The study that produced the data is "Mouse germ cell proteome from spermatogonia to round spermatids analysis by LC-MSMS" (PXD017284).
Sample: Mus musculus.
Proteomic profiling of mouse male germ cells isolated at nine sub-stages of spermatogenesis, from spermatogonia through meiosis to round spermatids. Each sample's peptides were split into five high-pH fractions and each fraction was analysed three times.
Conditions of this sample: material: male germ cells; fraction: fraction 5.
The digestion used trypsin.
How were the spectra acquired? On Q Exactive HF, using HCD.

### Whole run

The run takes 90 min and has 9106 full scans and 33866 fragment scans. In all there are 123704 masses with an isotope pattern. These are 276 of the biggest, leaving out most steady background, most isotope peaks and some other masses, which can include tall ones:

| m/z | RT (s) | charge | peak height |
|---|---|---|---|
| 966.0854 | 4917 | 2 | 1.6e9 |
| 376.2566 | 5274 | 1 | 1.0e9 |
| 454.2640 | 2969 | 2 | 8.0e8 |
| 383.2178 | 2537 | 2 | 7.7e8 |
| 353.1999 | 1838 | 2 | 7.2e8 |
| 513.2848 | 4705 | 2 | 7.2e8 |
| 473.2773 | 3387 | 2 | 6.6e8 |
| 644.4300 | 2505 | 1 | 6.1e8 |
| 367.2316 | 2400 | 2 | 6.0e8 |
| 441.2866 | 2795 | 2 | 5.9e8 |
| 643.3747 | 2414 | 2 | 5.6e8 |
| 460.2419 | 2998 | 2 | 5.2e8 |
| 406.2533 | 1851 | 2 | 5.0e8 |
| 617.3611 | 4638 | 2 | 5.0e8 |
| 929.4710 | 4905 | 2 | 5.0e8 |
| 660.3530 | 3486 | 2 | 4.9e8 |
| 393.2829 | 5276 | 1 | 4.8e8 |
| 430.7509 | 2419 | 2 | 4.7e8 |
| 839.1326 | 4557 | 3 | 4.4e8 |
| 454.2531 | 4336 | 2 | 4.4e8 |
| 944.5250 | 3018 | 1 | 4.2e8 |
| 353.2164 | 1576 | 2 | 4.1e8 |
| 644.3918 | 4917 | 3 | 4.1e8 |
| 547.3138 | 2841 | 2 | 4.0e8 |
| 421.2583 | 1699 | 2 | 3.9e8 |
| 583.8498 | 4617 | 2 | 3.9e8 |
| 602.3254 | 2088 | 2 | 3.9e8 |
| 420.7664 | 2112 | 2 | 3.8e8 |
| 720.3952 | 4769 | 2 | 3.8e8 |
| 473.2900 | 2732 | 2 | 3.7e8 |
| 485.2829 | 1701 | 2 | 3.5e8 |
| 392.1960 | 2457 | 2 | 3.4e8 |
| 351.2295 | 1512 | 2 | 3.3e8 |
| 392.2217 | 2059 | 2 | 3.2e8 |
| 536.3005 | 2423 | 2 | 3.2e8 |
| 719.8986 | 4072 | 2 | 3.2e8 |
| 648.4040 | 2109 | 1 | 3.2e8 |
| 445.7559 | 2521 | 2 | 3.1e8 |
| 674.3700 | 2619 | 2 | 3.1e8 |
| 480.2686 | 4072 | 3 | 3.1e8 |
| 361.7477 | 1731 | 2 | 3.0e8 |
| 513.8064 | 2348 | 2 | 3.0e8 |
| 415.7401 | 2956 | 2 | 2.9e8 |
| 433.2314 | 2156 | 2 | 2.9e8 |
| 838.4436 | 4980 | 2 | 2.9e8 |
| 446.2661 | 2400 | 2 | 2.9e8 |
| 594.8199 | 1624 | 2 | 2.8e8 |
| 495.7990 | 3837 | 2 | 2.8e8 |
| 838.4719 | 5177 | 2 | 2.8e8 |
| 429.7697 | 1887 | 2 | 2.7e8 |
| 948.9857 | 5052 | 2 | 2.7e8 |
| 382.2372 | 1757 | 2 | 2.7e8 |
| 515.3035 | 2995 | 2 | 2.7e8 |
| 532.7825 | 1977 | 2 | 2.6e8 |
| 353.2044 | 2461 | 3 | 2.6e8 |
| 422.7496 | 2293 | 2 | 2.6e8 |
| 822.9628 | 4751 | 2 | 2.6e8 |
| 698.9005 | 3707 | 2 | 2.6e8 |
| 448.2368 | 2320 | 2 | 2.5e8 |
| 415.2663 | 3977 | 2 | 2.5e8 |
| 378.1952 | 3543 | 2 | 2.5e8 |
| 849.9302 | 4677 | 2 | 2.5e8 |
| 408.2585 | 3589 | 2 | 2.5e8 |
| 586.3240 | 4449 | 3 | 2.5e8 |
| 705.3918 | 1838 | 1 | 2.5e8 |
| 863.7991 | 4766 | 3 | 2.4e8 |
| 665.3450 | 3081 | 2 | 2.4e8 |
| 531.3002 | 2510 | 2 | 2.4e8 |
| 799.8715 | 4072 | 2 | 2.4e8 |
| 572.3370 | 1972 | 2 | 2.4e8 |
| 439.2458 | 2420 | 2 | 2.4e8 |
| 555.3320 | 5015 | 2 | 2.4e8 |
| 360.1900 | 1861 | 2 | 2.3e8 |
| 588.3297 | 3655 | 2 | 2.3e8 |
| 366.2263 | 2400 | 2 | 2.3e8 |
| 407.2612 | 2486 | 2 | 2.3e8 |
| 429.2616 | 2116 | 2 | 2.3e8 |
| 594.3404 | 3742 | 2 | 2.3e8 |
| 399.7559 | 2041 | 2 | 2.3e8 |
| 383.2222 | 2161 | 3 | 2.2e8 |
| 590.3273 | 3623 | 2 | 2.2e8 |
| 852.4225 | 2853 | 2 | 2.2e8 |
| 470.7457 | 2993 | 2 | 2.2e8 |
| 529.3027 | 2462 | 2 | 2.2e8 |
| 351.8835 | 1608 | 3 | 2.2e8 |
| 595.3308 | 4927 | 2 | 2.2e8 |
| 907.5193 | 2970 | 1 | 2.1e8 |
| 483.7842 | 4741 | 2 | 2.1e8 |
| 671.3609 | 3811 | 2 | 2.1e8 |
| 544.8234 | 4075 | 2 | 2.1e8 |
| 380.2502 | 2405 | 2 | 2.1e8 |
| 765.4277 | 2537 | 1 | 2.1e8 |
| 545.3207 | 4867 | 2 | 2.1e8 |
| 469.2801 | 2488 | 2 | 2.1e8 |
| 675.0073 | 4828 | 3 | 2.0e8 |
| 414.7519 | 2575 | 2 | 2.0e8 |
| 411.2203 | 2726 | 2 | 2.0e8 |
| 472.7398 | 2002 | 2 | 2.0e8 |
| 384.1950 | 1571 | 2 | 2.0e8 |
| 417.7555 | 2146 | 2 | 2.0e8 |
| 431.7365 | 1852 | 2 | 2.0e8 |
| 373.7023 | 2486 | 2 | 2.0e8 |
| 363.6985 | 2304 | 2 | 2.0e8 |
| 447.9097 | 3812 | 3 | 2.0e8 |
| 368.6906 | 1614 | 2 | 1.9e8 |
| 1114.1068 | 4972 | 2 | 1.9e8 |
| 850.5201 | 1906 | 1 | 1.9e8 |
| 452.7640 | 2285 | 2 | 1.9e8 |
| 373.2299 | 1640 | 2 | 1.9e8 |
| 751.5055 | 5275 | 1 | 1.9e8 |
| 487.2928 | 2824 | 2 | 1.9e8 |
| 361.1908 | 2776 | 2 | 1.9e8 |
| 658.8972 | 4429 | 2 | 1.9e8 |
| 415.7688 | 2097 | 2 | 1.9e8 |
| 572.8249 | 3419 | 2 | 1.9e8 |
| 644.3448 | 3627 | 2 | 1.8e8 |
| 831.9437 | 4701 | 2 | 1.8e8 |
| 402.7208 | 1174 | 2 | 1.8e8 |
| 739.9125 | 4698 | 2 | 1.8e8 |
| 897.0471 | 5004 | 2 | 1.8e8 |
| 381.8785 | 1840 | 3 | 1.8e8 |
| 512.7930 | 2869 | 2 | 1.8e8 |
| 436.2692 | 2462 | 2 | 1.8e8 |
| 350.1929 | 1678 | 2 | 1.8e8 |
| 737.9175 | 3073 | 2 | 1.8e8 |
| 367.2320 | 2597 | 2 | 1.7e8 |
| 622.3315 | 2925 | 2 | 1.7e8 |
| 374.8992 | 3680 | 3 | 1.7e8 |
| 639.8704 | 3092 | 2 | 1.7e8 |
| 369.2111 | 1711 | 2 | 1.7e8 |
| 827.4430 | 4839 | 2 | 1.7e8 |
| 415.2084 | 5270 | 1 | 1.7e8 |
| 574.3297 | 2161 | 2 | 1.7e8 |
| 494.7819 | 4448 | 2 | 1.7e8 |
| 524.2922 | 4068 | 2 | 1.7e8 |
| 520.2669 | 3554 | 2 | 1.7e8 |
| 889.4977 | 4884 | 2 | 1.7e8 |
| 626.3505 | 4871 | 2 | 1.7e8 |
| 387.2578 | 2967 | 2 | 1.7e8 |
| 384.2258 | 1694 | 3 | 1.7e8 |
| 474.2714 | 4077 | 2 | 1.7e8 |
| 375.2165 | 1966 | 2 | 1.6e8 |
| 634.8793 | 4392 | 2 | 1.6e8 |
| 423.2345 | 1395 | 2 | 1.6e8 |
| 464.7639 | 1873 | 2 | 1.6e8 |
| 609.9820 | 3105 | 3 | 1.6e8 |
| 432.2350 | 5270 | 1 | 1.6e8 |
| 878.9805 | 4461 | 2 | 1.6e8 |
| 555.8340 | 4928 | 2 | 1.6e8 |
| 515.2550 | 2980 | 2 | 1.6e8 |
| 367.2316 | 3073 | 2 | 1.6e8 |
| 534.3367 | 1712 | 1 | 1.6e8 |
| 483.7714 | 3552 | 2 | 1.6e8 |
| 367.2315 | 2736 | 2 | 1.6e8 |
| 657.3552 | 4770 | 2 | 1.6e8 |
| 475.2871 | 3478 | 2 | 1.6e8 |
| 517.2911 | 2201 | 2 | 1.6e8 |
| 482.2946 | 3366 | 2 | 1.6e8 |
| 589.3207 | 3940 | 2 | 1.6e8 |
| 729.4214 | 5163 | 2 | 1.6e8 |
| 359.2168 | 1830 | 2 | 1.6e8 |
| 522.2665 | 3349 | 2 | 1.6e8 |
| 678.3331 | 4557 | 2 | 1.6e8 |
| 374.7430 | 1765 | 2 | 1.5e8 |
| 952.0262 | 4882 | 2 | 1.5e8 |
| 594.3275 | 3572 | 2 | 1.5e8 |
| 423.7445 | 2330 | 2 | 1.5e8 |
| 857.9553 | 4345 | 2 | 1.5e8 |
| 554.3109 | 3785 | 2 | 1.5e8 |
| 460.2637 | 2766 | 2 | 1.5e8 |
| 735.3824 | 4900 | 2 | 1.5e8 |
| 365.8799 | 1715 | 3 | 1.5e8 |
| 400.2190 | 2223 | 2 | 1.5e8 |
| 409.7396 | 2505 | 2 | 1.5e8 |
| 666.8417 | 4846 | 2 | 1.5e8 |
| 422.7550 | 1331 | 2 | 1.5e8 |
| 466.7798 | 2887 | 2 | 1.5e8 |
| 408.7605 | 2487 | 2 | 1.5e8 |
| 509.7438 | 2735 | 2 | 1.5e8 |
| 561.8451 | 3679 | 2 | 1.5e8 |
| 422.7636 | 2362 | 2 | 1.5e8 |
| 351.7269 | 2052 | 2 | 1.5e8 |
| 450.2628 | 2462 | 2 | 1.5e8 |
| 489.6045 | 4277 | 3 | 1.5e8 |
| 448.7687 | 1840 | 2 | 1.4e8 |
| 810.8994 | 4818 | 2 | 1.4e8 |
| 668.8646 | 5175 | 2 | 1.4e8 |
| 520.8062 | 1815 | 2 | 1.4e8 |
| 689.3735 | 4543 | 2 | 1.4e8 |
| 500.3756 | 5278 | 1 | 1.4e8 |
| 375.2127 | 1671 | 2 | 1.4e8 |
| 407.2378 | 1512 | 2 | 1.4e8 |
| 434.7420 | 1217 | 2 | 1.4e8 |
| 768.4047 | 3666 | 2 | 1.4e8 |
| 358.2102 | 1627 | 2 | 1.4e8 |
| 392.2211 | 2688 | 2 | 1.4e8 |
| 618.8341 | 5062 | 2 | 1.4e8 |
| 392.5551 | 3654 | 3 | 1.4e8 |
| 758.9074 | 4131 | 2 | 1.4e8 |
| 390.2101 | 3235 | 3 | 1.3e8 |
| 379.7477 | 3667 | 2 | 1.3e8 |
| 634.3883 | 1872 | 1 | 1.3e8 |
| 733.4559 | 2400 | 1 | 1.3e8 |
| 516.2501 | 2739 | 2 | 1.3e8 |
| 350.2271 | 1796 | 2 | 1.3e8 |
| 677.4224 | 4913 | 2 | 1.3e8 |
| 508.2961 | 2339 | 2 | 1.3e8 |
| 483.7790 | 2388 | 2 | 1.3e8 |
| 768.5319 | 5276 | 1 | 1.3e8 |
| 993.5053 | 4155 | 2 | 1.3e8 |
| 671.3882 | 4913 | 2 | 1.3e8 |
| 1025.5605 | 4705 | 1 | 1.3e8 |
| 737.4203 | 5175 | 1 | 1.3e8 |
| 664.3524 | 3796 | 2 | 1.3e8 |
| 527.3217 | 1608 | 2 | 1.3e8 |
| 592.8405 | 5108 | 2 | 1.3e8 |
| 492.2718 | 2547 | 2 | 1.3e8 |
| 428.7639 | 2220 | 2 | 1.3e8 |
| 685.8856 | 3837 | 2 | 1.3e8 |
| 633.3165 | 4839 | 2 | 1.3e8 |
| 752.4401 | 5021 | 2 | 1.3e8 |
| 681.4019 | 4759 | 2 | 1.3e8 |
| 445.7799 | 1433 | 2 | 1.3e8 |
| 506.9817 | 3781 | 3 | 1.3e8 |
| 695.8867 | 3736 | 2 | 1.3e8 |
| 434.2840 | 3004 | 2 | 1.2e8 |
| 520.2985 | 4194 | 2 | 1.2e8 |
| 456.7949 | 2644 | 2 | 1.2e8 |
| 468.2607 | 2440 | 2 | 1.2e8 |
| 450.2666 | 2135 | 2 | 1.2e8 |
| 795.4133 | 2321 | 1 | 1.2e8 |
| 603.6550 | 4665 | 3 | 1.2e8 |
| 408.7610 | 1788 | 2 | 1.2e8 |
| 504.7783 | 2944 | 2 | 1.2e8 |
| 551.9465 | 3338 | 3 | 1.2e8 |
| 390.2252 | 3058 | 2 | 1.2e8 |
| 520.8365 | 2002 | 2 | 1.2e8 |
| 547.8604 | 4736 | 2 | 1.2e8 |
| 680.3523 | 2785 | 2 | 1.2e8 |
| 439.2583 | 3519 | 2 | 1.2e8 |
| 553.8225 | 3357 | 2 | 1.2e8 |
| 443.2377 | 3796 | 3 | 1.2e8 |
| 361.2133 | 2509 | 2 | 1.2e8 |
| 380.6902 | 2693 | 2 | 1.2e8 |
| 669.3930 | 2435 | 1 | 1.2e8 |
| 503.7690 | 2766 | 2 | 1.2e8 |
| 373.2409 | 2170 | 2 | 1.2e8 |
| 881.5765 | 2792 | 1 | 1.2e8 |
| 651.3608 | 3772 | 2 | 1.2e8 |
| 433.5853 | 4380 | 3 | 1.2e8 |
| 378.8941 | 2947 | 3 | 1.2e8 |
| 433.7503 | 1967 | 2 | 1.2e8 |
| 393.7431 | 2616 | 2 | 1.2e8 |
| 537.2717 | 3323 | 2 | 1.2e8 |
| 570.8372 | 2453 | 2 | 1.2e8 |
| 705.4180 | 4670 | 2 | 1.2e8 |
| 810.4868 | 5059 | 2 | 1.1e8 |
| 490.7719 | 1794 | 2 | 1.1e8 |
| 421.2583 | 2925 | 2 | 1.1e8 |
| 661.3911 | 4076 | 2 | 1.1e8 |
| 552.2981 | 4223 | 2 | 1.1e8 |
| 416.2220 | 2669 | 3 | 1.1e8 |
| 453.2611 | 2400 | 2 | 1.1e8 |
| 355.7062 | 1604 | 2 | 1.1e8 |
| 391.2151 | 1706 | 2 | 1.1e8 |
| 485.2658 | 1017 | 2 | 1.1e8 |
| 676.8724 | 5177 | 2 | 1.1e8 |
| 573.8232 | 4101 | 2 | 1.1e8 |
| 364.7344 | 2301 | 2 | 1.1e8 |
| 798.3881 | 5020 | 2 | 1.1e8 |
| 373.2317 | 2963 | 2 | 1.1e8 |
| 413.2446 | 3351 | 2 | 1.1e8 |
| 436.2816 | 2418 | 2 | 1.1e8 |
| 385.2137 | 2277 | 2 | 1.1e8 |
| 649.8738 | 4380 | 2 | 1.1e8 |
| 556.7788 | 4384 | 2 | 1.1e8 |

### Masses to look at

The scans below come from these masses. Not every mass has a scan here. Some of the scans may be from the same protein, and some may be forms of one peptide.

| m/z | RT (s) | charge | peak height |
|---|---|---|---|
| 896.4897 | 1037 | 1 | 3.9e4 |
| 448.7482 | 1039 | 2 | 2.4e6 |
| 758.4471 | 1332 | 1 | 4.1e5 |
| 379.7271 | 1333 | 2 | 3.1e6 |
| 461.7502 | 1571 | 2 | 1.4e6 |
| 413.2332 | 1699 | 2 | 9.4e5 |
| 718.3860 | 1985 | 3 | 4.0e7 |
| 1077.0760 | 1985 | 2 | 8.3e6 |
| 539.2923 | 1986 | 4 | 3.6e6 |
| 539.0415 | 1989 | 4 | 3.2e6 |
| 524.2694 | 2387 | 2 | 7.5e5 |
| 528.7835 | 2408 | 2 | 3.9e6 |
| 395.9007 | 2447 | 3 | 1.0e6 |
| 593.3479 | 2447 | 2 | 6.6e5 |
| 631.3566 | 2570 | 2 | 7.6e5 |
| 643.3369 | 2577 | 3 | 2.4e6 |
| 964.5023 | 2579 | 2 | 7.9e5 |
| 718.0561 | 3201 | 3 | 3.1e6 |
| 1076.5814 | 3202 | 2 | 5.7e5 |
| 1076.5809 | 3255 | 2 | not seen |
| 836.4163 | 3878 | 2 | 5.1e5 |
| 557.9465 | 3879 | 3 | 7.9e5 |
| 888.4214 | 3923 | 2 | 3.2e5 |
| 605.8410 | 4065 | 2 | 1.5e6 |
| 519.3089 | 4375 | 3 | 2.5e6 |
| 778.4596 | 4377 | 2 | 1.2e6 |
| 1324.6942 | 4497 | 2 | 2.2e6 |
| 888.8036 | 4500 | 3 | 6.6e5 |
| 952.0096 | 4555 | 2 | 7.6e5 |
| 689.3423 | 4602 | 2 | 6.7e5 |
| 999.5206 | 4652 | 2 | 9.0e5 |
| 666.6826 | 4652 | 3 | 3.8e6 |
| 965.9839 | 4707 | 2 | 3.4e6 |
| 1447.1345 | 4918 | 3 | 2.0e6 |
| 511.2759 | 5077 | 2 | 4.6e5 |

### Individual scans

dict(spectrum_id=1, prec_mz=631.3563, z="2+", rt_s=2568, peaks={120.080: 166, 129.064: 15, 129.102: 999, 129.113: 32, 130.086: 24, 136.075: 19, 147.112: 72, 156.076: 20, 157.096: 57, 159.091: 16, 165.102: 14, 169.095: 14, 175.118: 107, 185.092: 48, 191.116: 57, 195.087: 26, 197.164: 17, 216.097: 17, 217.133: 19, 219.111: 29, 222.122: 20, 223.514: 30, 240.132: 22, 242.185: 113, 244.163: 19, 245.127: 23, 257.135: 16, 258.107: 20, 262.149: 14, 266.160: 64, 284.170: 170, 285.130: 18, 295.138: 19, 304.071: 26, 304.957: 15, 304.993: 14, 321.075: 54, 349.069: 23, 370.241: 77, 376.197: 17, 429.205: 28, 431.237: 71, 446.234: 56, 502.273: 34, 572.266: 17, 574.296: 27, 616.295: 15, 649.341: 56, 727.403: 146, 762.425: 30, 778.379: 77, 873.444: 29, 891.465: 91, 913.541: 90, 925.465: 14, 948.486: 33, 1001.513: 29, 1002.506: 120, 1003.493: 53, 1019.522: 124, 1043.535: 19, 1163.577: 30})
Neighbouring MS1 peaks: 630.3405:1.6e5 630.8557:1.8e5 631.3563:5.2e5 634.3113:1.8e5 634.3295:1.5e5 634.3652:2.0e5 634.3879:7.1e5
Best hit: LKQELFAFHK as its M+1 isotope
Certainty: 99%
Source protein: Lethal(2) giant larvae protein homolog 1 (Llgl1, Q80Y17)
Interpreted peaks: 129.102 is y1-H2O, 284.170 is y2, 120.080 is immonium F, 1019.522 is y8, 1002.506 is y8-NH3, 242.185 is b2, 891.465 is y7, 370.241 is b3, 147.112 is y1, 431.237 is y3, 266.160 is y2-H2O, 446.234 is y7(2+), 649.341 is y5, 502.273 is y4, 762.425 is y6, 1001.513 is y8-H2O, 130.086 is y1-NH3

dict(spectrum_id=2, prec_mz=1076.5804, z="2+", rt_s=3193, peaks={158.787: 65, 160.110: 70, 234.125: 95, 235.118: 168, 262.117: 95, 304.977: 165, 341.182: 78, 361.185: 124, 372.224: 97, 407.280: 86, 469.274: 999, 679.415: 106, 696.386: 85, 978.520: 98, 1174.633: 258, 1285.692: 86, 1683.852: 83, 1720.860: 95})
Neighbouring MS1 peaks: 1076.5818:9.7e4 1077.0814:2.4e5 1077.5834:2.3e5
Best hit: NFVAPHLAQPVGNQPLPPGAK
Certainty: 90%
Source protein: FAST kinase domain-containing protein 4 (Tbrg4, Q91YM4)
Interpreted peaks: 469.274 is y5, 1174.633 is b11, 235.118 is internal PH, 361.185 is b3, 679.415 is y7, 978.520 is b9, 372.224 is y4, 262.117 is b2, 234.125 is a2, 1285.692 is y13-NH3

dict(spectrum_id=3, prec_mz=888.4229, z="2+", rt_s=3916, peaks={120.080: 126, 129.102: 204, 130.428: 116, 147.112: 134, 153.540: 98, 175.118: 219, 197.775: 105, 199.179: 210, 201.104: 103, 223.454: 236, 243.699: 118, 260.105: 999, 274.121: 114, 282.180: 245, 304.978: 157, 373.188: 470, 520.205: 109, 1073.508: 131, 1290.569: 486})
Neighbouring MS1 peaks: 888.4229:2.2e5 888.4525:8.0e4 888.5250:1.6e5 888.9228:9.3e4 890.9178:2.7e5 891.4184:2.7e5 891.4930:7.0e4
Best hit: VC[Carbamidomethyl]LIGC[Carbamidomethyl]GFSTGYGSAVK
Certainty: 90%
Source protein: Alcohol dehydrogenase 1 (Adh1, P00329)
Interpreted peaks: 260.105 is b2, 1290.569 is y13, 373.188 is b3, 129.102 is y1-H2O, 147.112 is y1, 120.080 is immonium F, 274.121 is internal C[Carbamidomethyl]L

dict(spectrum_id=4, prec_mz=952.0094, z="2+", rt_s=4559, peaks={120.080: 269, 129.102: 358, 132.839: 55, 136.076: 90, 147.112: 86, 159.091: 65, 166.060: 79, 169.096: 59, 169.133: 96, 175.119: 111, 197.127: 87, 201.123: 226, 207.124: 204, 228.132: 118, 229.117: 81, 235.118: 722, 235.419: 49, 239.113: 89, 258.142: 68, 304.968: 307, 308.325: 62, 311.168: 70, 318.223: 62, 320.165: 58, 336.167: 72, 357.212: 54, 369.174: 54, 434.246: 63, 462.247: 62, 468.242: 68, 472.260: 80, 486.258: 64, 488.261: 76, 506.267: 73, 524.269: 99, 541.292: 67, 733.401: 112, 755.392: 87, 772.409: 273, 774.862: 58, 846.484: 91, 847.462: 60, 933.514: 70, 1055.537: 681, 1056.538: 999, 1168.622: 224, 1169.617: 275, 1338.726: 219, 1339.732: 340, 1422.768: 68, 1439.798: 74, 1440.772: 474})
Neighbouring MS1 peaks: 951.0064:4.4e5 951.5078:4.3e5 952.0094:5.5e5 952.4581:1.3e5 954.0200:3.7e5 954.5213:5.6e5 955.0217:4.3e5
Best hit: LNPHTGLLPWPAGFQPR as its M+2 isotope
Certainty: 90%
Source protein: Lethal(2) giant larvae protein homolog 1 (Llgl1, Q80Y17)
Interpreted peaks: 1056.538 is y9 13C, 1055.537 is y9, 1339.732 is y12 13C, 1169.617 is y10 13C, 772.409 is y7, 120.080 is immonium F, 1168.622 is y10, 1338.726 is y12, 228.132 is b2, 733.401 is b7, 175.119 is y1, 846.484 is b8, 755.392 is y7-NH3, 1439.798 is y13, 336.167 is internal PHT, 1422.768 is y13-NH3, 159.091 is immonium W, 462.247 is b4

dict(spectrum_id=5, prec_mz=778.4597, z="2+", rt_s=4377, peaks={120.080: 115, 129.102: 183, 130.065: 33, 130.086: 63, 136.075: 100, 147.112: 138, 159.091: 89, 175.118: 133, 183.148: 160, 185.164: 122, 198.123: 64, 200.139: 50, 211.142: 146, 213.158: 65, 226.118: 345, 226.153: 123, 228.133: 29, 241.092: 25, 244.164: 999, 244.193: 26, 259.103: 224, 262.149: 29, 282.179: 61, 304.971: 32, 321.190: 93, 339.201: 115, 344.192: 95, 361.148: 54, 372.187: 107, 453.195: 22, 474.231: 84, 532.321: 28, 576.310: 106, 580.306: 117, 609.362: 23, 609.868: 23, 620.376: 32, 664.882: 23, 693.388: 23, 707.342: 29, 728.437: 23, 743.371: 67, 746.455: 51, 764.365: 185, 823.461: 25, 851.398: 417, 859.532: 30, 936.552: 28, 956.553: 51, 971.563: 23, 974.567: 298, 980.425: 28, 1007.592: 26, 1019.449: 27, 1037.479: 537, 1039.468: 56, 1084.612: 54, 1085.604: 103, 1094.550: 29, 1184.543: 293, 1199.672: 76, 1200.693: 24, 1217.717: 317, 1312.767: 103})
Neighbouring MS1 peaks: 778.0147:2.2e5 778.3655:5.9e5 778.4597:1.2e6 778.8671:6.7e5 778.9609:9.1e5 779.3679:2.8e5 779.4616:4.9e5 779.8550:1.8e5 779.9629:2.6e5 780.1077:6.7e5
Best hit: LPQPLAIHTLLDPK
Certainty: 99%
Source protein: tRNA (cytidine(32)/guanosine(34)-2'-O)-methyltransferase (Ftsj1, Q8CBC7)
Interpreted peaks: 244.164 is y2, 1217.717 is y11, 129.102 is y1-H2O, 183.148 is a2, 211.142 is b2, 147.112 is y1, 226.153 is y2-H2O, 339.201 is b3, 1312.767 is b12, 321.190 is b3-H2O, 130.086 is y1-NH3, 282.179 is internal PLA, 620.376 is b6, 532.321 is b5-NH3, 936.552 is y8, 1007.592 is y9, 823.461 is y7, 1200.693 is y11-NH3, 971.563 is b9, 609.868 is y11(2+) 13C, 664.882 is y12-NH3(2+), 609.362 is y11(2+)

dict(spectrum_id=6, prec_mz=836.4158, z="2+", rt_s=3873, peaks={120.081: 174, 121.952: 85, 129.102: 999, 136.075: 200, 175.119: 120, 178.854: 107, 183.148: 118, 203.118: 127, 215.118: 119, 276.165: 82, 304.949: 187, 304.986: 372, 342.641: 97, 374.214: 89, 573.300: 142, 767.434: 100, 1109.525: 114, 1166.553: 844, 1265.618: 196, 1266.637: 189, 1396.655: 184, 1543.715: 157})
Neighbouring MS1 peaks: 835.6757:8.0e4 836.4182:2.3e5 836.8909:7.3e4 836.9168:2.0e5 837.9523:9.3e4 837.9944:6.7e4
Best hit: KFMVGYEMLAQAQR
Certainty: 99%
Source protein: Galactose-1-phosphate uridylyltransferase (Galt, Q03249)
Interpreted peaks: 1166.553 is y10, 136.075 is immonium Y, 1265.618 is y11, 1396.655 is y12, 120.081 is immonium F, 1543.715 is y13, 573.300 is y5, 175.119 is y1, 1109.525 is y9, 374.214 is y3, 276.165 is b2

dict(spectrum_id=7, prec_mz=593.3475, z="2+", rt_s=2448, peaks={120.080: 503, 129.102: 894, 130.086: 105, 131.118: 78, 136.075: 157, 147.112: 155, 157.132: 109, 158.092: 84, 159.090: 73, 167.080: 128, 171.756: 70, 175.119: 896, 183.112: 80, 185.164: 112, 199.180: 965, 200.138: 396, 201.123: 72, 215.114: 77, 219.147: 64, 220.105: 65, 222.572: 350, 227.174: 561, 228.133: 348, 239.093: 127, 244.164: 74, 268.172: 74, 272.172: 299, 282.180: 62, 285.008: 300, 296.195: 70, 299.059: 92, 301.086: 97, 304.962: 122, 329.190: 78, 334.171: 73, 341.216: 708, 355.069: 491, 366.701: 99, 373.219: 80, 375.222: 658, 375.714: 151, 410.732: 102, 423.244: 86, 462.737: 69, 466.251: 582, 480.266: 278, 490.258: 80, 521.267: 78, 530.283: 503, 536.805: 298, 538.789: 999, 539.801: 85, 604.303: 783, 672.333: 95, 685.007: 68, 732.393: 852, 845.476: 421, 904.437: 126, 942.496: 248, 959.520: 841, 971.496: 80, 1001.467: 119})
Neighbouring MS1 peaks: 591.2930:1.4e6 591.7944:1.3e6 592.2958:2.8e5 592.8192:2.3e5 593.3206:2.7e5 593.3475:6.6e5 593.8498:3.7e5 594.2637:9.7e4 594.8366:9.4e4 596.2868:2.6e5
Best hit: LLNLKNDSLR
Certainty: 99%
Source protein: Translin (Tsn, Q62348)
Interpreted peaks: 199.180 is a2, 175.119 is y1, 732.393 is y6, 959.520 is y8, 604.303 is y5, 341.216 is b3, 227.174 is b2, 845.476 is y7, 200.138 is internal LN-CO, 228.133 is internal LN, 536.805 is y9(2+), 480.266 is y8(2+), 942.496 is y8-NH3, 366.701 is y6(2+), 423.244 is y7(2+), 158.092 is y1-NH3, 490.258 is y4, 183.112 is internal SL-H2O, 201.123 is internal SL

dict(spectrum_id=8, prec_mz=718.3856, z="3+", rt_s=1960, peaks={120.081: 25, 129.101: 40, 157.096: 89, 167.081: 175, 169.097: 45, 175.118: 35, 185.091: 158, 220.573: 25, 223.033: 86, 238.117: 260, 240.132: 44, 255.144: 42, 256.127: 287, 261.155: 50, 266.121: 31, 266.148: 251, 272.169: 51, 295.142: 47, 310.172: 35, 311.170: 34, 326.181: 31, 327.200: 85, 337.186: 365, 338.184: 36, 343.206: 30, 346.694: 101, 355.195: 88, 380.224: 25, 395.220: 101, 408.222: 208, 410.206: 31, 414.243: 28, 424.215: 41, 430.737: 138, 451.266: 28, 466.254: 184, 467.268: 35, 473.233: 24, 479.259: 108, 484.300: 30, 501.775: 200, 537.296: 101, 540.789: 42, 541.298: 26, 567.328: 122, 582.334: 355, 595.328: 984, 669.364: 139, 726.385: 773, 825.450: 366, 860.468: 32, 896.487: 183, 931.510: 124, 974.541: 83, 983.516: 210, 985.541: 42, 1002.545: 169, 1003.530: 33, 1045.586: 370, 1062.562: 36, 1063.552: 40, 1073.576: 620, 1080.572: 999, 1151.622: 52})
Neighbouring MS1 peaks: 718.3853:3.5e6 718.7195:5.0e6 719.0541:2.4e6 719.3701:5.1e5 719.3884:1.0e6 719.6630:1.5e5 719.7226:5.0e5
Best hit: RAPAAQPPAAAAPSAVGSPAAAPR
Certainty: 99%
Source protein: Coiled-coil-helix-coiled-coil-helix domain-containing protein 2 (Chchd2, Q9D1L0)
Interpreted peaks: 1080.572 is y12, 595.328 is b6, 726.385 is y8, 1073.576 is b12, 1045.586 is a12, 825.450 is y9, 337.186 is internal PPAA, 582.334 is y6, 256.127 is internal APS, 238.117 is internal APS-H2O, 266.148 is internal PPA, 983.516 is y11, 408.222 is internal PPAAA, 501.775 is b11(2+), 466.254 is b10(2+), 896.487 is y10, 167.081 is internal PS-H2O, 1002.545 is b11, 185.091 is internal PS, 669.364 is y7, 430.737 is b9(2+), 931.510 is b10, 567.328 is a6, 479.259 is internal PPAAAA, 346.694 is b7(2+), 395.220 is b8(2+), 537.296 is b12(2+), 157.096 is internal VG, 355.195 is internal PSAV, 974.541 is a11, 1151.622 is y13, 272.169 is y2, 169.097 is internal AP, 240.132 is internal APA, 255.144 is y2-NH3, 540.789 is y12(2+), 129.101 is internal VG-CO, 1063.552 is y12-NH3, 338.184 is b7-NH3(2+), 1062.562 is y12-H2O, 175.118 is y1, 467.268 is b5, 311.170 is internal APAA, 860.468 is b9, 326.181 is y3-NH3, 343.206 is y3, 414.243 is y4

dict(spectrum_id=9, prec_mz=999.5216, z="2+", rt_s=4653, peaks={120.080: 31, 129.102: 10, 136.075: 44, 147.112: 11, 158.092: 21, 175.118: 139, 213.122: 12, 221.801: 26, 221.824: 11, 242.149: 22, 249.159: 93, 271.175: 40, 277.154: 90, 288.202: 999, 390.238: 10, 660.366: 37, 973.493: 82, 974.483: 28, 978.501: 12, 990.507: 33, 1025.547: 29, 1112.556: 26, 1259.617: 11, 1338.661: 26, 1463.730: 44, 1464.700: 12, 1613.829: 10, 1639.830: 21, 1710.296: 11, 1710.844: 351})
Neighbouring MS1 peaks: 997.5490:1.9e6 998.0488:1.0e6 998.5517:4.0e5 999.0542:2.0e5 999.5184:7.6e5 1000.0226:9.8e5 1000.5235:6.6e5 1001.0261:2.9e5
Best hit: YILQGFFRPSETVGDLR
Certainty: 90%
Source protein: Tether containing UBX domain for GLUT4 (Aspscr1, Q8VBT9)
Interpreted peaks: 288.202 is y2, 1710.844 is b15, 175.118 is y1, 249.159 is a2, 277.154 is b2, 973.493 is y9, 1463.730 is y13-NH3, 136.075 is immonium Y, 271.175 is y2-NH3, 660.366 is y6, 990.507 is prec-H2O(2+), 120.080 is immonium F, 1025.547 is b8, 1112.556 is y10-NH3, 242.149 is internal LQ, 158.092 is y1-NH3, 390.238 is b3

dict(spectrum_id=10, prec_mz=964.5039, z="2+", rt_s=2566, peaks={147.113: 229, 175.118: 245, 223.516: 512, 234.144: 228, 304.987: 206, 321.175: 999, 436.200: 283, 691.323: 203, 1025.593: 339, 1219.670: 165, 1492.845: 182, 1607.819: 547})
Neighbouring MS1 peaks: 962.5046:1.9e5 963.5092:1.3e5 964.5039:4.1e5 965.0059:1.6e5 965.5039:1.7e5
Best hit: LGGPSASLRPLTSPSAN[Deamidated]SSK
Certainty: 90%
Source protein: Tether containing UBX domain for GLUT4 (Aspscr1, Q8VBT9)
Interpreted peaks: 321.175 is y3, 1607.819 is b17, 436.200 is y4, 147.113 is y1, 234.144 is y2, 691.323 is y7, 1219.670 is b13-H2O

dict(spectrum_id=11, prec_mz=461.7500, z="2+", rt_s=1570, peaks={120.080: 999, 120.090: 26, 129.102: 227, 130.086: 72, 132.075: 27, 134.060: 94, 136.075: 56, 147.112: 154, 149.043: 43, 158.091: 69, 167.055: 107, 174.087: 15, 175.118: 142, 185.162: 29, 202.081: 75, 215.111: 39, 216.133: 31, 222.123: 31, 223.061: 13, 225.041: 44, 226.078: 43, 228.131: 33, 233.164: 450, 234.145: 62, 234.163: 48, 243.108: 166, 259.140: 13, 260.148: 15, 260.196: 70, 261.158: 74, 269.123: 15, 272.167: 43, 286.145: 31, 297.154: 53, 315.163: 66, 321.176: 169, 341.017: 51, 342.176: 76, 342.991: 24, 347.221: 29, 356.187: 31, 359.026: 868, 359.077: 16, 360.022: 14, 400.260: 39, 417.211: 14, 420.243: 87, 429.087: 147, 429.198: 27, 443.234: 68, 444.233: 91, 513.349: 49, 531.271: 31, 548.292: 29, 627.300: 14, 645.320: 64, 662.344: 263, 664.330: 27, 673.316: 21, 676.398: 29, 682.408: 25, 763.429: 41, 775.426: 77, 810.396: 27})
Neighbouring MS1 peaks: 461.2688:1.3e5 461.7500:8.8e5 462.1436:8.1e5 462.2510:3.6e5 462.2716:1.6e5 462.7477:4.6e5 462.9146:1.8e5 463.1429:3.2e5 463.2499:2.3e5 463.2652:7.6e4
Best hit: FLNQVSSK
Certainty: 99%
Source protein: Histone-lysine N-methyltransferase SETMAR (Setmar, Q80UJ9)
Interpreted peaks: 120.080 is immonium F, 233.164 is a2, 662.344 is y6, 129.102 is y1-H2O, 321.176 is y3, 243.108 is internal NQ, 147.112 is y1, 420.243 is y4, 775.426 is y7, 342.176 is internal NQV, 261.158 is b2, 130.086 is y1-NH3, 315.163 is internal QVS, 645.320 is y6-NH3, 234.145 is y2, 297.154 is internal QVS-H2O, 215.111 is internal NQ-CO, 216.133 is y2-H2O, 531.271 is y5-NH3

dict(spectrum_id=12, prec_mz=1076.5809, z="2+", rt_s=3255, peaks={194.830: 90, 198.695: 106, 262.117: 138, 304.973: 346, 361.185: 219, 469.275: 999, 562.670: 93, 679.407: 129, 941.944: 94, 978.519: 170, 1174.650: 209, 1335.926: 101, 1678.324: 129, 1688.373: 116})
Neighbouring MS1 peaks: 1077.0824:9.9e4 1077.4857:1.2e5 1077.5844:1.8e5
Same precursor as scan 2. Shared peaks include scan 2's b2, b3, b9, b11, y5 and y7.
Best hit: NFVAPHLAQPVGNQPLPPGAK
Certainty: 90%
Source protein: FAST kinase domain-containing protein 4 (Tbrg4, Q91YM4)
Interpreted peaks: 469.275 is y5, 361.185 is b3, 1174.650 is b11, 978.519 is b9, 262.117 is b2, 679.407 is y7

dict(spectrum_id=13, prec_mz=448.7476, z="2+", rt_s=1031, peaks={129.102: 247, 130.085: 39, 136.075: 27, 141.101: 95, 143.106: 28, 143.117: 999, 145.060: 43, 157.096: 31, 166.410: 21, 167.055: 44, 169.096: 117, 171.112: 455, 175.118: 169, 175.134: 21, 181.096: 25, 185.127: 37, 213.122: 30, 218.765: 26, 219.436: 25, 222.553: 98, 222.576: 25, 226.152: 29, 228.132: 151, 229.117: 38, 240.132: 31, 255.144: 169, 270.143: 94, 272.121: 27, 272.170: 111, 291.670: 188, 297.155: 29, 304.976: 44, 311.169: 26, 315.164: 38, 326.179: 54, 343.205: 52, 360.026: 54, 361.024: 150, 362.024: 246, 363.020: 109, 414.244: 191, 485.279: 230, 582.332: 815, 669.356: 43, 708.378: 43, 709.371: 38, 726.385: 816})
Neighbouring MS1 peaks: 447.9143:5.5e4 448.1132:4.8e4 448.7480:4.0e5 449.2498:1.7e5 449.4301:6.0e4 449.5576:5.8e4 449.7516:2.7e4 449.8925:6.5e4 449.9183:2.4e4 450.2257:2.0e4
Compared with scan 8, this peptide measures about 1256.65 Da lighter. The peaks in common include that scan's y1, y2, y3, y4, y6 and y8.
Best hit: AVGSPAAAPR
Certainty: 99%
Source protein: Coiled-coil-helix-coiled-coil-helix domain-containing protein 2 (Chchd2, Q9D1L0)
Interpreted peaks: 143.117 is a2, 726.385 is y8, 582.332 is y6, 171.112 is b2, 129.102 is internal VG-CO, 485.279 is y5, 414.244 is y4, 291.670 is y6(2+), 255.144 is y2-NH3, 175.118 is y1, 228.132 is b3, 169.096 is internal PA, 272.170 is y2, 141.101 is internal PA-CO, 326.179 is y3-NH3, 343.205 is y3, 708.378 is y8-H2O, 145.060 is internal GS, 315.164 is b4, 157.096 is internal VG, 240.132 is internal PAA, 297.155 is b4-H2O, 311.169 is internal PAAA

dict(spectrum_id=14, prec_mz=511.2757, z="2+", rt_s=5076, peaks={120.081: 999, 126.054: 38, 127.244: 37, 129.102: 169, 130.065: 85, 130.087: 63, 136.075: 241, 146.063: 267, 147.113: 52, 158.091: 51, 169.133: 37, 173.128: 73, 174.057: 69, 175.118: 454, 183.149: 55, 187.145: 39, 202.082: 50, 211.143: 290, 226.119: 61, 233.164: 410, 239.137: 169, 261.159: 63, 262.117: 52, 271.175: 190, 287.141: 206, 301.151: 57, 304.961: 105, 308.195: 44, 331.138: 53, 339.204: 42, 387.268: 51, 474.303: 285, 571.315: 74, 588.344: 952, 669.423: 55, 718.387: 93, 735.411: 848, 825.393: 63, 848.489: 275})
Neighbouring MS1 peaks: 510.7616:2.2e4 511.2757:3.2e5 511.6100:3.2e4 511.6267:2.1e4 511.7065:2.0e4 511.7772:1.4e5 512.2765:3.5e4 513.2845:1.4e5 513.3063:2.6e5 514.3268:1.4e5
Best hit: [Acetyl]-MLFNSVLR
Certainty: 99%
Source protein: Denticleless protein homolog (Dtl, Q3TLR7)
Interpreted peaks: 120.081 is immonium F, 588.344 is y5, 735.411 is y6, 175.118 is y1, 233.164 is internal LF-CO, 474.303 is y4, 848.489 is y7, 146.063 is a1, 287.141 is b2, 271.175 is y2-NH3, 718.387 is y6-NH3, 571.315 is y5-NH3, 174.057 is b1, 261.159 is internal LF, 301.151 is internal NSV, 262.117 is internal FN, 387.268 is y3, 158.091 is y1-NH3, 202.082 is internal NS

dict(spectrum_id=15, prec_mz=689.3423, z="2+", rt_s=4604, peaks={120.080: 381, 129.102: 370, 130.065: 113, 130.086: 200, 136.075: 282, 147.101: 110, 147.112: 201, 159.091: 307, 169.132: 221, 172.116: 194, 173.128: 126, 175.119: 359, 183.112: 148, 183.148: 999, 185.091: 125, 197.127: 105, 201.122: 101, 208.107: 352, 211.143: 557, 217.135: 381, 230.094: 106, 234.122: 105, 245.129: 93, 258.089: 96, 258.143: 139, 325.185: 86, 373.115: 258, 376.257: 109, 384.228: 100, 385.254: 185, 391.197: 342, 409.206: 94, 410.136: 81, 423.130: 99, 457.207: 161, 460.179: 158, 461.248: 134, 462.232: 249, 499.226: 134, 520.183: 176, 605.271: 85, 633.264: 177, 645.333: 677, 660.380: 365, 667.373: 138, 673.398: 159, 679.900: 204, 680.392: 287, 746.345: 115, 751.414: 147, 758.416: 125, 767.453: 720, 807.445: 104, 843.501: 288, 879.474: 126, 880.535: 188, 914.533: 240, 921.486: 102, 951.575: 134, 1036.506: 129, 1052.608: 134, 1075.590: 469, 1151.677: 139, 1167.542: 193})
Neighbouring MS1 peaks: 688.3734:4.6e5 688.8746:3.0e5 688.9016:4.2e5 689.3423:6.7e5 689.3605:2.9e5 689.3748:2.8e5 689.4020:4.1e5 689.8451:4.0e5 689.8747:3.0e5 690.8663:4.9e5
Best hit: PLMDYLPSWQK
Certainty: 99%
Source protein: Peroxisomal membrane protein PEX16 (Pex16, Q91XC9)
Interpreted peaks: 183.148 is a2, 645.333 is y5, 211.143 is b2, 129.102 is y1-H2O, 159.091 is immonium W, 136.075 is immonium Y, 147.112 is y1, 130.086 is y1-NH3, 1167.542 is y9, 457.207 is b4, 258.143 is y2-NH3, 499.226 is internal PSWQ, 461.248 is y3, 1036.506 is y8, 758.416 is y6, 921.486 is y7, 410.136 is internal MDY

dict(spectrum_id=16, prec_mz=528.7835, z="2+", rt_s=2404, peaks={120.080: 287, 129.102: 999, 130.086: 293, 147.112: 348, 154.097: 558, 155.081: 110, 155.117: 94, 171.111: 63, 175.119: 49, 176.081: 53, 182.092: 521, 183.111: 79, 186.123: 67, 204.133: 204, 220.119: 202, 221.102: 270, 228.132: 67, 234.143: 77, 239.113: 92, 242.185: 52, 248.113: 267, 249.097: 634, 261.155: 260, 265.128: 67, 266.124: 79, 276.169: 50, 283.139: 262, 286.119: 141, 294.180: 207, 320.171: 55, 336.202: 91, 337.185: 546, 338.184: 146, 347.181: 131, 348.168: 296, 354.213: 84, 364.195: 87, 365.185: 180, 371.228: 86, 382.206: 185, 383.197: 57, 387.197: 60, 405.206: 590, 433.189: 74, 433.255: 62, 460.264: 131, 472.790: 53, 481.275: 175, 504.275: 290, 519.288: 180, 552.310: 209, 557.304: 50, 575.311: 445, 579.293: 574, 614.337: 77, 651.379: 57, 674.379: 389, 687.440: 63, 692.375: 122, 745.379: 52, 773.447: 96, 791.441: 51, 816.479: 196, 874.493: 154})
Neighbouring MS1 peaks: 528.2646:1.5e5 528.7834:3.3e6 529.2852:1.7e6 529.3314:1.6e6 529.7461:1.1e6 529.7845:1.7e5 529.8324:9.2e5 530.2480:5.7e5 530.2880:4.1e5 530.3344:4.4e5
Best hit: QHVIPGMFK
Certainty: 99%
Source protein: Cytoplasmic aconitate hydratase (Aco1, P28271)
Interpreted peaks: 129.102 is y1-H2O, 249.097 is b2-NH3, 579.293 is y5, 147.112 is y1, 348.168 is b3-NH3, 130.086 is y1-NH3, 120.080 is immonium F, 248.113 is b2-H2O, 294.180 is y2, 286.119 is internal PGM, 460.264 is b4-H2O, 347.181 is b3-H2O, 692.375 is y6, 266.124 is b2, 614.337 is b6-H2O, 433.189 is internal PGMF, 745.379 is b7-H2O, 791.441 is y7, 276.169 is y2-H2O

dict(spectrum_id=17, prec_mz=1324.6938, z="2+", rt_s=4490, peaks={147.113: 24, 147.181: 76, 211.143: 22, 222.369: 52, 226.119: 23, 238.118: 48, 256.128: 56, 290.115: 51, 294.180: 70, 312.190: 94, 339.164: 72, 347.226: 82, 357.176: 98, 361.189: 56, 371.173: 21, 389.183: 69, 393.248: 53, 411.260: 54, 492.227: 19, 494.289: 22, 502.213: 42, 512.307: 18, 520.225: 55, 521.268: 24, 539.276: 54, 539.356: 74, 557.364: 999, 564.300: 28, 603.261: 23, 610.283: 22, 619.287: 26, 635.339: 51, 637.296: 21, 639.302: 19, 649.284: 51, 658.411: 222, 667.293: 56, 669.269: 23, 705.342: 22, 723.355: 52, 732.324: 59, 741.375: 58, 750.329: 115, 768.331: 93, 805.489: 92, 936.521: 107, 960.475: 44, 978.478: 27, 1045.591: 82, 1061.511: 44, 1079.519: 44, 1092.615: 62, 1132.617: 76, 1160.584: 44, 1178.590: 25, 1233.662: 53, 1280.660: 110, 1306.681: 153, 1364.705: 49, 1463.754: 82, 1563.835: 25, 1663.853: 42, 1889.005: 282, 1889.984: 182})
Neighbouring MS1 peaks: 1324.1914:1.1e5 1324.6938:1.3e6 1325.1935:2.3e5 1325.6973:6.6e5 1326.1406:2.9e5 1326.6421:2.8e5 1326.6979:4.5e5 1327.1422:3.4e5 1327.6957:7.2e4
Best hit: TTPSATSLPQTVVMTSPVTLASQTTK as its M+1 isotope
Certainty: 90%
Source protein: Cyclic AMP-dependent transcription factor ATF-1 (Atf1, P81269)
Interpreted peaks: 1889.005 is y18, 1045.591 is y10, 1463.754 is y14, 1132.617 is y11, 741.375 is b8-H2O, 1233.662 is y12, 635.339 is y6, 1364.705 is y13, 564.300 is y5, 147.113 is y1

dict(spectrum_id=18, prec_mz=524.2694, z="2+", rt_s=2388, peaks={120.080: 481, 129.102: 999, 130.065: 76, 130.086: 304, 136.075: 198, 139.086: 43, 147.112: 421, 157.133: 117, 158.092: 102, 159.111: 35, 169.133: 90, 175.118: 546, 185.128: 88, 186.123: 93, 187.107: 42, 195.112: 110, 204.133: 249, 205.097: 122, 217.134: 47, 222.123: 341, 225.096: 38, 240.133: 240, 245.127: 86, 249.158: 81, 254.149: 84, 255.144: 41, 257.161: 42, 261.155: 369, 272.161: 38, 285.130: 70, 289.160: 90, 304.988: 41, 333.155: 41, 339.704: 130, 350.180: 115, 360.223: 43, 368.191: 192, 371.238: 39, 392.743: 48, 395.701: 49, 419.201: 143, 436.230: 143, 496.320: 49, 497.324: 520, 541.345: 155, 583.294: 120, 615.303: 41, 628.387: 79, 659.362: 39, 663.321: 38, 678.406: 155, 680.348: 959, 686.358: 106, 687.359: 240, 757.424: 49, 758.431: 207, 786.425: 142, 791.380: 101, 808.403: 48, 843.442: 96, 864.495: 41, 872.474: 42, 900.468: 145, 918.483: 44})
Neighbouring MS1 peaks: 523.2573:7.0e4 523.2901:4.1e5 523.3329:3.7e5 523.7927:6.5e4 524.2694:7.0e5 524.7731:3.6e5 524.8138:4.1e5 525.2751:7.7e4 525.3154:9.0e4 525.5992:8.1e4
Best hit: [Gln->pyro-Glu]-QKQPFFNR
Certainty: 99%
Source protein: CDKN2A-interacting protein (Cdkn2aip, Q8BI72)
Interpreted peaks: 680.348 is y5, 175.118 is y1, 120.080 is immonium F, 222.123 is b2-H2O, 240.133 is b2, 368.191 is b3, 419.201 is y3-NH3, 436.230 is y3, 583.294 is y4, 350.180 is b3-H2O, 158.092 is y1-NH3, 791.380 is y6-NH3, 289.160 is y2, 808.403 is y6, 663.321 is y5-NH3

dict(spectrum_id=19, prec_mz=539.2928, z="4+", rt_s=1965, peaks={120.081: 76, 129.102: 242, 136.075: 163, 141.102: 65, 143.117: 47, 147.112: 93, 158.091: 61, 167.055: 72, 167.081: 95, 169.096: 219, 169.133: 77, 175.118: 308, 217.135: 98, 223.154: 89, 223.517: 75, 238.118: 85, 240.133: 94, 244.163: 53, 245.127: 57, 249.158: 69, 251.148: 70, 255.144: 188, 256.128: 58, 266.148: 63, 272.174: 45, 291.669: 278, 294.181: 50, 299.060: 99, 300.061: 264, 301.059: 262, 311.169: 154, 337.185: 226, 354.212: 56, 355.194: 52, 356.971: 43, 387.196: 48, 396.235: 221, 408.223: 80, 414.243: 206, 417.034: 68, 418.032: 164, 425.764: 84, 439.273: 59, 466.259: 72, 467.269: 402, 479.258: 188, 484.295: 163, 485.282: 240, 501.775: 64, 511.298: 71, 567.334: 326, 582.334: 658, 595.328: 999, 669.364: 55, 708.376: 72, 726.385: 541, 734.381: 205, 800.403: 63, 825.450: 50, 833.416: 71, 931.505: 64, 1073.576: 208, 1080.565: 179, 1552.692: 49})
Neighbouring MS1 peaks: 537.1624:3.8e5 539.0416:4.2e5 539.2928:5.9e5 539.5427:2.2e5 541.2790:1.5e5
Best hit: RAPAAQPPAAAAPSAVGSPAAAPR as its M+1 isotope
Certainty: 99%
Source protein: Coiled-coil-helix-coiled-coil-helix domain-containing protein 2 (Chchd2, Q9D1L0)
Interpreted peaks: 595.328 is b6, 582.334 is y6, 726.385 is y8, 467.269 is b5, 567.334 is a6, 175.118 is y1, 291.669 is y6(2+), 485.282 is y5, 337.185 is internal PPAA, 396.235 is b4, 169.096 is internal AP, 1073.576 is b12, 414.243 is y4, 734.381 is b17-NH3(2+), 479.258 is internal PPAAAA, 255.144 is y2-NH3, 1080.565 is y12, 311.169 is internal APAA, 240.133 is internal APA, 238.118 is internal APS-H2O, 408.223 is internal PPAAA, 708.376 is y8-H2O, 466.259 is b10(2+), 141.102 is internal AP-CO, 931.505 is b10, 501.775 is b11(2+), 266.148 is internal PPA, 158.091 is y1-NH3, 439.273 is a5, 256.128 is internal APS, 669.364 is y7, 355.194 is internal PSAV, 825.450 is y9, 272.174 is y2

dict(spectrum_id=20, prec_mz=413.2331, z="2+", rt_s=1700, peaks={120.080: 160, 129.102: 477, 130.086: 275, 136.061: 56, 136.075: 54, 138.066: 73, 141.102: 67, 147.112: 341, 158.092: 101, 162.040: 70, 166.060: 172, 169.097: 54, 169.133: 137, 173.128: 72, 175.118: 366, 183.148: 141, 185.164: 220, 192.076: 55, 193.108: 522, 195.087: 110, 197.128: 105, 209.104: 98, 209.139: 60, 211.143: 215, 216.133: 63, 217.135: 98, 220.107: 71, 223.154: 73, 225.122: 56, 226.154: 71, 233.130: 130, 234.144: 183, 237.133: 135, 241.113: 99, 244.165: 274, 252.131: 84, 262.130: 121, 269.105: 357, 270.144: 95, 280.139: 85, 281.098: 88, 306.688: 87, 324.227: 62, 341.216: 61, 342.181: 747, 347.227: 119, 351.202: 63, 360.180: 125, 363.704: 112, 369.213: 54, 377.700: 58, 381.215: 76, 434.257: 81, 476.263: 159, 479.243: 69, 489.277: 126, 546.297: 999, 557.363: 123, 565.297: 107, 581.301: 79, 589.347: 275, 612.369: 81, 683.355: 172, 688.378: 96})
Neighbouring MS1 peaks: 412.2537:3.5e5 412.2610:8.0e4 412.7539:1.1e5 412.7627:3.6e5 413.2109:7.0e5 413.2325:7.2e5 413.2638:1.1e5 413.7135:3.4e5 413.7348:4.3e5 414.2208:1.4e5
Best hit: HMPLLSK
Certainty: 98%
Source protein: Lysine-specific demethylase 2B (Kdm2b, Q6P1G2)
Interpreted peaks: 129.102 is y1-H2O, 269.105 is b2, 147.112 is y1, 130.086 is y1-NH3, 234.144 is y2, 557.363 is y5, 347.227 is y3, 241.113 is a2, 479.243 is b4, 216.133 is y2-H2O

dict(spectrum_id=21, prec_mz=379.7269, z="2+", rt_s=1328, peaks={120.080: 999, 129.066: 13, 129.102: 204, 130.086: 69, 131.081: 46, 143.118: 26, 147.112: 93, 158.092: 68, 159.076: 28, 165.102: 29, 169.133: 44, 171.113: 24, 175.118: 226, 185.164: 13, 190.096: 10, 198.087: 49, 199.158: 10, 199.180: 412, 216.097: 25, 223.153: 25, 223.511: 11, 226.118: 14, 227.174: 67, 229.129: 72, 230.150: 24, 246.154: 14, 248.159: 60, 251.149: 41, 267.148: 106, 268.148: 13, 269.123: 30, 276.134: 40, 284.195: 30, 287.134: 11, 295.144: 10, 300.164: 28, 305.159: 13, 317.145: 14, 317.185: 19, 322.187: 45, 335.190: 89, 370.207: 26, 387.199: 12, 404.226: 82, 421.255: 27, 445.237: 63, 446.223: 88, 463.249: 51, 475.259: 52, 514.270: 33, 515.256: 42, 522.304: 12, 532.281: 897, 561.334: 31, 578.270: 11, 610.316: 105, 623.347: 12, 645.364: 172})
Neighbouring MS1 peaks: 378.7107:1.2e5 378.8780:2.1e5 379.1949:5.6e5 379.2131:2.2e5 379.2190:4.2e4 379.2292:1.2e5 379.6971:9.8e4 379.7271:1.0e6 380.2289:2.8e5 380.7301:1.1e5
Best hit: LLGASAAR
Certainty: 99%
Source protein: Polypeptide N-acetylgalactosaminyltransferase 12 (Galnt12, Q8BGT9)
Interpreted peaks: 532.281 is y6, 199.180 is a2, 175.118 is y1, 645.364 is y7, 404.226 is y4, 229.129 is y2-NH3, 158.092 is y1-NH3, 227.174 is b2, 475.259 is y5, 198.087 is internal GAS-H2O, 131.081 is internal AS-CO, 515.256 is y6-NH3, 514.270 is y6-H2O, 284.195 is b3, 159.076 is internal AS, 300.164 is y3-NH3, 143.118 is internal LG-CO, 216.097 is internal GAS, 171.113 is internal LG, 246.154 is y2, 129.066 is internal GA, 387.199 is y4-NH3, 287.134 is internal GASA

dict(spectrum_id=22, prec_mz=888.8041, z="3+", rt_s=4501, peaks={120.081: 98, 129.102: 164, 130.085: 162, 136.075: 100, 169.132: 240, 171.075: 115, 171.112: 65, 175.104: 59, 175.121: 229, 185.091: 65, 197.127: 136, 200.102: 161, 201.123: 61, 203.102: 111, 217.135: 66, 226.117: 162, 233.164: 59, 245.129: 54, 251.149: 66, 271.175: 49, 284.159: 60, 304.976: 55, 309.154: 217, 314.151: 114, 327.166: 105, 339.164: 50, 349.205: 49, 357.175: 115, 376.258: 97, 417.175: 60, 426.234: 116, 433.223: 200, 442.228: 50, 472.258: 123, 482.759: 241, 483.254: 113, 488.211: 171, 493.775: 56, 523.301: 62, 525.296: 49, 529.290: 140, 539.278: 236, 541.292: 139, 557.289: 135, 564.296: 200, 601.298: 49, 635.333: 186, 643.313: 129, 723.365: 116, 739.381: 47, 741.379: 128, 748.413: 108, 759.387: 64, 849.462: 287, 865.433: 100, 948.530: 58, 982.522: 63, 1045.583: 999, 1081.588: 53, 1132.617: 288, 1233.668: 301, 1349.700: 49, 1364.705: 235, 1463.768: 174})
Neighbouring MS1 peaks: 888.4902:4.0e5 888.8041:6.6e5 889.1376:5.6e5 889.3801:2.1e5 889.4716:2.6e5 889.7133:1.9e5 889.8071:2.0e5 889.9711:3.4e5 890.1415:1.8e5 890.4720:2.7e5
Best hit: TTPSATSLP[Oxidation]QTVVMTSPVTLASQTTK as its M+1 isotope
Certainty: 65%
Not ruled out: TTPSATSLPQTVVM[Oxidation]TSPVTLASQTTK as its M+1 isotope [25%]
The site of the modification is ambiguous.
Source protein: Cyclic AMP-dependent transcription factor ATF-1 (Atf1, P81269)
Interpreted peaks, assuming the first: 1045.583 is y10, 1233.668 is y12, 1132.617 is y11, 849.462 is y8, 169.132 is internal PV-CO, 1364.705 is y13, 564.296 is y5, 635.333 is y6, 1463.768 is y14, 129.102 is y1-H2O, 130.085 is y1-NH3, 541.292 is internal P[Oxidation]QTVV, 197.127 is internal PV, 557.289 is internal PSATSL, 741.379 is b8-H2O, 357.175 is internal TPSA, 203.102 is b2, 748.413 is y7, 185.091 is b2-H2O, 759.387 is b8, 523.301 is y10(2+), 201.123 is internal SL, 417.175 is internal MTSP, 284.159 is internal SPV, 175.104 is y3(2+), 948.530 is y9, 442.228 is internal SLP[Oxidation]Q, 349.205 is y3

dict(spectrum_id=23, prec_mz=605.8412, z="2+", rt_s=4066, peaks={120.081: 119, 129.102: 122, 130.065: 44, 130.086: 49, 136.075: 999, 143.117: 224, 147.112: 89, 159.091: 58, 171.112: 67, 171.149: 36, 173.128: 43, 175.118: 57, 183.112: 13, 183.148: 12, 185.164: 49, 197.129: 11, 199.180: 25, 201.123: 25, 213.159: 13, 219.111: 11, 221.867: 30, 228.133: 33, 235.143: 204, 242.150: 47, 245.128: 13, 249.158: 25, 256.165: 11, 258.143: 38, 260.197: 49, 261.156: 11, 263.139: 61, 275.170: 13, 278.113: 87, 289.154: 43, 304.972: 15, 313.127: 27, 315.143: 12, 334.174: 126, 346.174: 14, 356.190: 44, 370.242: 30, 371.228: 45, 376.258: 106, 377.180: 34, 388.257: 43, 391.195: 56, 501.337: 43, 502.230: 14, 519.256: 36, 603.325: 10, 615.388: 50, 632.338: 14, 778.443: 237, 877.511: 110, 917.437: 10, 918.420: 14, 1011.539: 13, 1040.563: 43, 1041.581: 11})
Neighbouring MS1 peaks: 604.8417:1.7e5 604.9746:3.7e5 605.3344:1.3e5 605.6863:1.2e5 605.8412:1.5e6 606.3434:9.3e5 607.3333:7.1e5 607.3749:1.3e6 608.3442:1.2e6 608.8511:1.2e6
Best hit: GLYVYNLQLK
Certainty: 99%
Source protein: WD repeat-containing protein 41 (Wdr41, Q3UDP0)
Interpreted peaks: 136.075 is immonium Y, 778.443 is y6, 143.117 is a2, 235.143 is internal YV-CO, 334.174 is b3, 129.102 is y1-H2O, 877.511 is y7, 147.112 is y1, 278.113 is internal YN, 171.112 is b2, 263.139 is internal YV, 391.195 is internal YNL, 260.197 is y2, 130.086 is y1-NH3, 242.150 is internal LQ, 371.228 is y3-NH3, 356.190 is internal NLQ, 501.337 is y4, 388.257 is y3, 519.256 is internal YNLQ, 377.180 is internal VYN, 228.133 is internal NL, 370.242 is y3-H2O

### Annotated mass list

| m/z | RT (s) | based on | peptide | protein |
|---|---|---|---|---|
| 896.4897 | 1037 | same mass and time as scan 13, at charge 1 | AVGSPAAAPR | Chchd2 |
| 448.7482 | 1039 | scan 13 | AVGSPAAAPR | Chchd2 |
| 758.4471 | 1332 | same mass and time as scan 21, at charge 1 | LLGASAAR | Galnt12 |
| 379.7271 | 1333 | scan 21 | LLGASAAR | Galnt12 |
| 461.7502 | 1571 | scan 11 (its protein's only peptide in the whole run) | FLNQVSSK | Setmar (rests on one peptide) |
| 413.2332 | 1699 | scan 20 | HMPLLSK | Kdm2b |
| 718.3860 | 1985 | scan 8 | RAPAAQPPAAAAPSAVGSPAAAPR | Chchd2 |
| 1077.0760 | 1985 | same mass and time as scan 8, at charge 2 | RAPAAQPPAAAAPSAVGSPAAAPR | Chchd2 |
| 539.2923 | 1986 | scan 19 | RAPAAQPPAAAAPSAVGSPAAAPR as its M+1 isotope | Chchd2 |
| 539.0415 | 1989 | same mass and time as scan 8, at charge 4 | RAPAAQPPAAAAPSAVGSPAAAPR | Chchd2 |
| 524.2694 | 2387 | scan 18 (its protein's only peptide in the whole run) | [Gln->pyro-Glu]-QKQPFFNR | Cdkn2aip (rests on one peptide) |
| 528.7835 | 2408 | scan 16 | QHVIPGMFK | Aco1 |
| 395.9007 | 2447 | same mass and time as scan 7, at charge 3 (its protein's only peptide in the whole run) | LLNLKNDSLR | Tsn (rests on one peptide) |
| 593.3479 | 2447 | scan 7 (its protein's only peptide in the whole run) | LLNLKNDSLR | Tsn (rests on one peptide) |
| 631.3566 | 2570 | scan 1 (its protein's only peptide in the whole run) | LKQELFAFHK as its M+1 isotope | Llgl1 (rests on one peptide) |
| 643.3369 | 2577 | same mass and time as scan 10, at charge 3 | LGGPSASLRPLTSPSAN[Deamidated]SSK | Aspscr1 |
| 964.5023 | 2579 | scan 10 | LGGPSASLRPLTSPSAN[Deamidated]SSK | Aspscr1 |
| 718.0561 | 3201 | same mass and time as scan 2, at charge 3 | NFVAPHLAQPVGNQPLPPGAK | Tbrg4 |
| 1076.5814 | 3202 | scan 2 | NFVAPHLAQPVGNQPLPPGAK | Tbrg4 |
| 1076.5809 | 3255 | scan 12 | NFVAPHLAQPVGNQPLPPGAK | Tbrg4 |
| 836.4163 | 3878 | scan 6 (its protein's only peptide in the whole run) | KFMVGYEMLAQAQR | Galt (rests on one peptide) |
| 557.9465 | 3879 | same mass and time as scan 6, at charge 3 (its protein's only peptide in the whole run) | KFMVGYEMLAQAQR | Galt (rests on one peptide) |
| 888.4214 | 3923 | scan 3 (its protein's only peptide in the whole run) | VC[Carbamidomethyl]LIGC[Carbamidomethyl]GFSTGYGSAVK | Adh1 (rests on one peptide) |
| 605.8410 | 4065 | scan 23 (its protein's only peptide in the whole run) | GLYVYNLQLK | Wdr41 (rests on one peptide) |
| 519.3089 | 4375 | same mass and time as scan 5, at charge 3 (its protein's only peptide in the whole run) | LPQPLAIHTLLDPK | Ftsj1 (rests on one peptide) |
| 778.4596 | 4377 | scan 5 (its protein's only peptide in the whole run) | LPQPLAIHTLLDPK | Ftsj1 (rests on one peptide) |
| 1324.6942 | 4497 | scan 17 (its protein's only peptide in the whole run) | TTPSATSLPQTVVMTSPVTLASQTTK as its M+1 isotope | Atf1 (rests on one peptide) |
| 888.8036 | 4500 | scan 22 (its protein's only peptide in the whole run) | TTPSATSLP[Oxidation]QTVVMTSPVTLASQTTK as its M+1 isotope (site uncertain) | Atf1 (rests on one peptide) |
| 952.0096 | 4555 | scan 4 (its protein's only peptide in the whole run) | LNPHTGLLPWPAGFQPR as its M+2 isotope | Llgl1 (rests on one peptide) |
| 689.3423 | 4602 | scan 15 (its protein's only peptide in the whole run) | PLMDYLPSWQK | Pex16 (rests on one peptide) |
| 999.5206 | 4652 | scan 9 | YILQGFFRPSETVGDLR | Aspscr1 |
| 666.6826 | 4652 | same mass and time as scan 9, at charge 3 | YILQGFFRPSETVGDLR | Aspscr1 |
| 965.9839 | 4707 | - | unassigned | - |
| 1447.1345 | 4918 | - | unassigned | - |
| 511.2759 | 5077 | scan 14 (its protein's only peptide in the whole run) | [Acetyl]-MLFNSVLR | Dtl (rests on one peptide) |

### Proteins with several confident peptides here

- Scans 1 and 4: 2 peptides of Lethal(2) giant larvae protein homolog 1 (Llgl1, Q80Y17). These scans cover residues 18-27 and 573-589 of its 1036 residues.
- Scans 8, 13 and 19: 2 peptides of Coiled-coil-helix-coiled-coil-helix domain-containing protein 2 (Chchd2, Q9D1L0). These scans cover residues 28-51 of its 153 residues.
- Scans 9 and 10: 2 peptides of Tether containing UBX domain for GLUT4 (Aspscr1, Q8VBT9). These scans cover residues 267-286 and 397-413 of its 550 residues.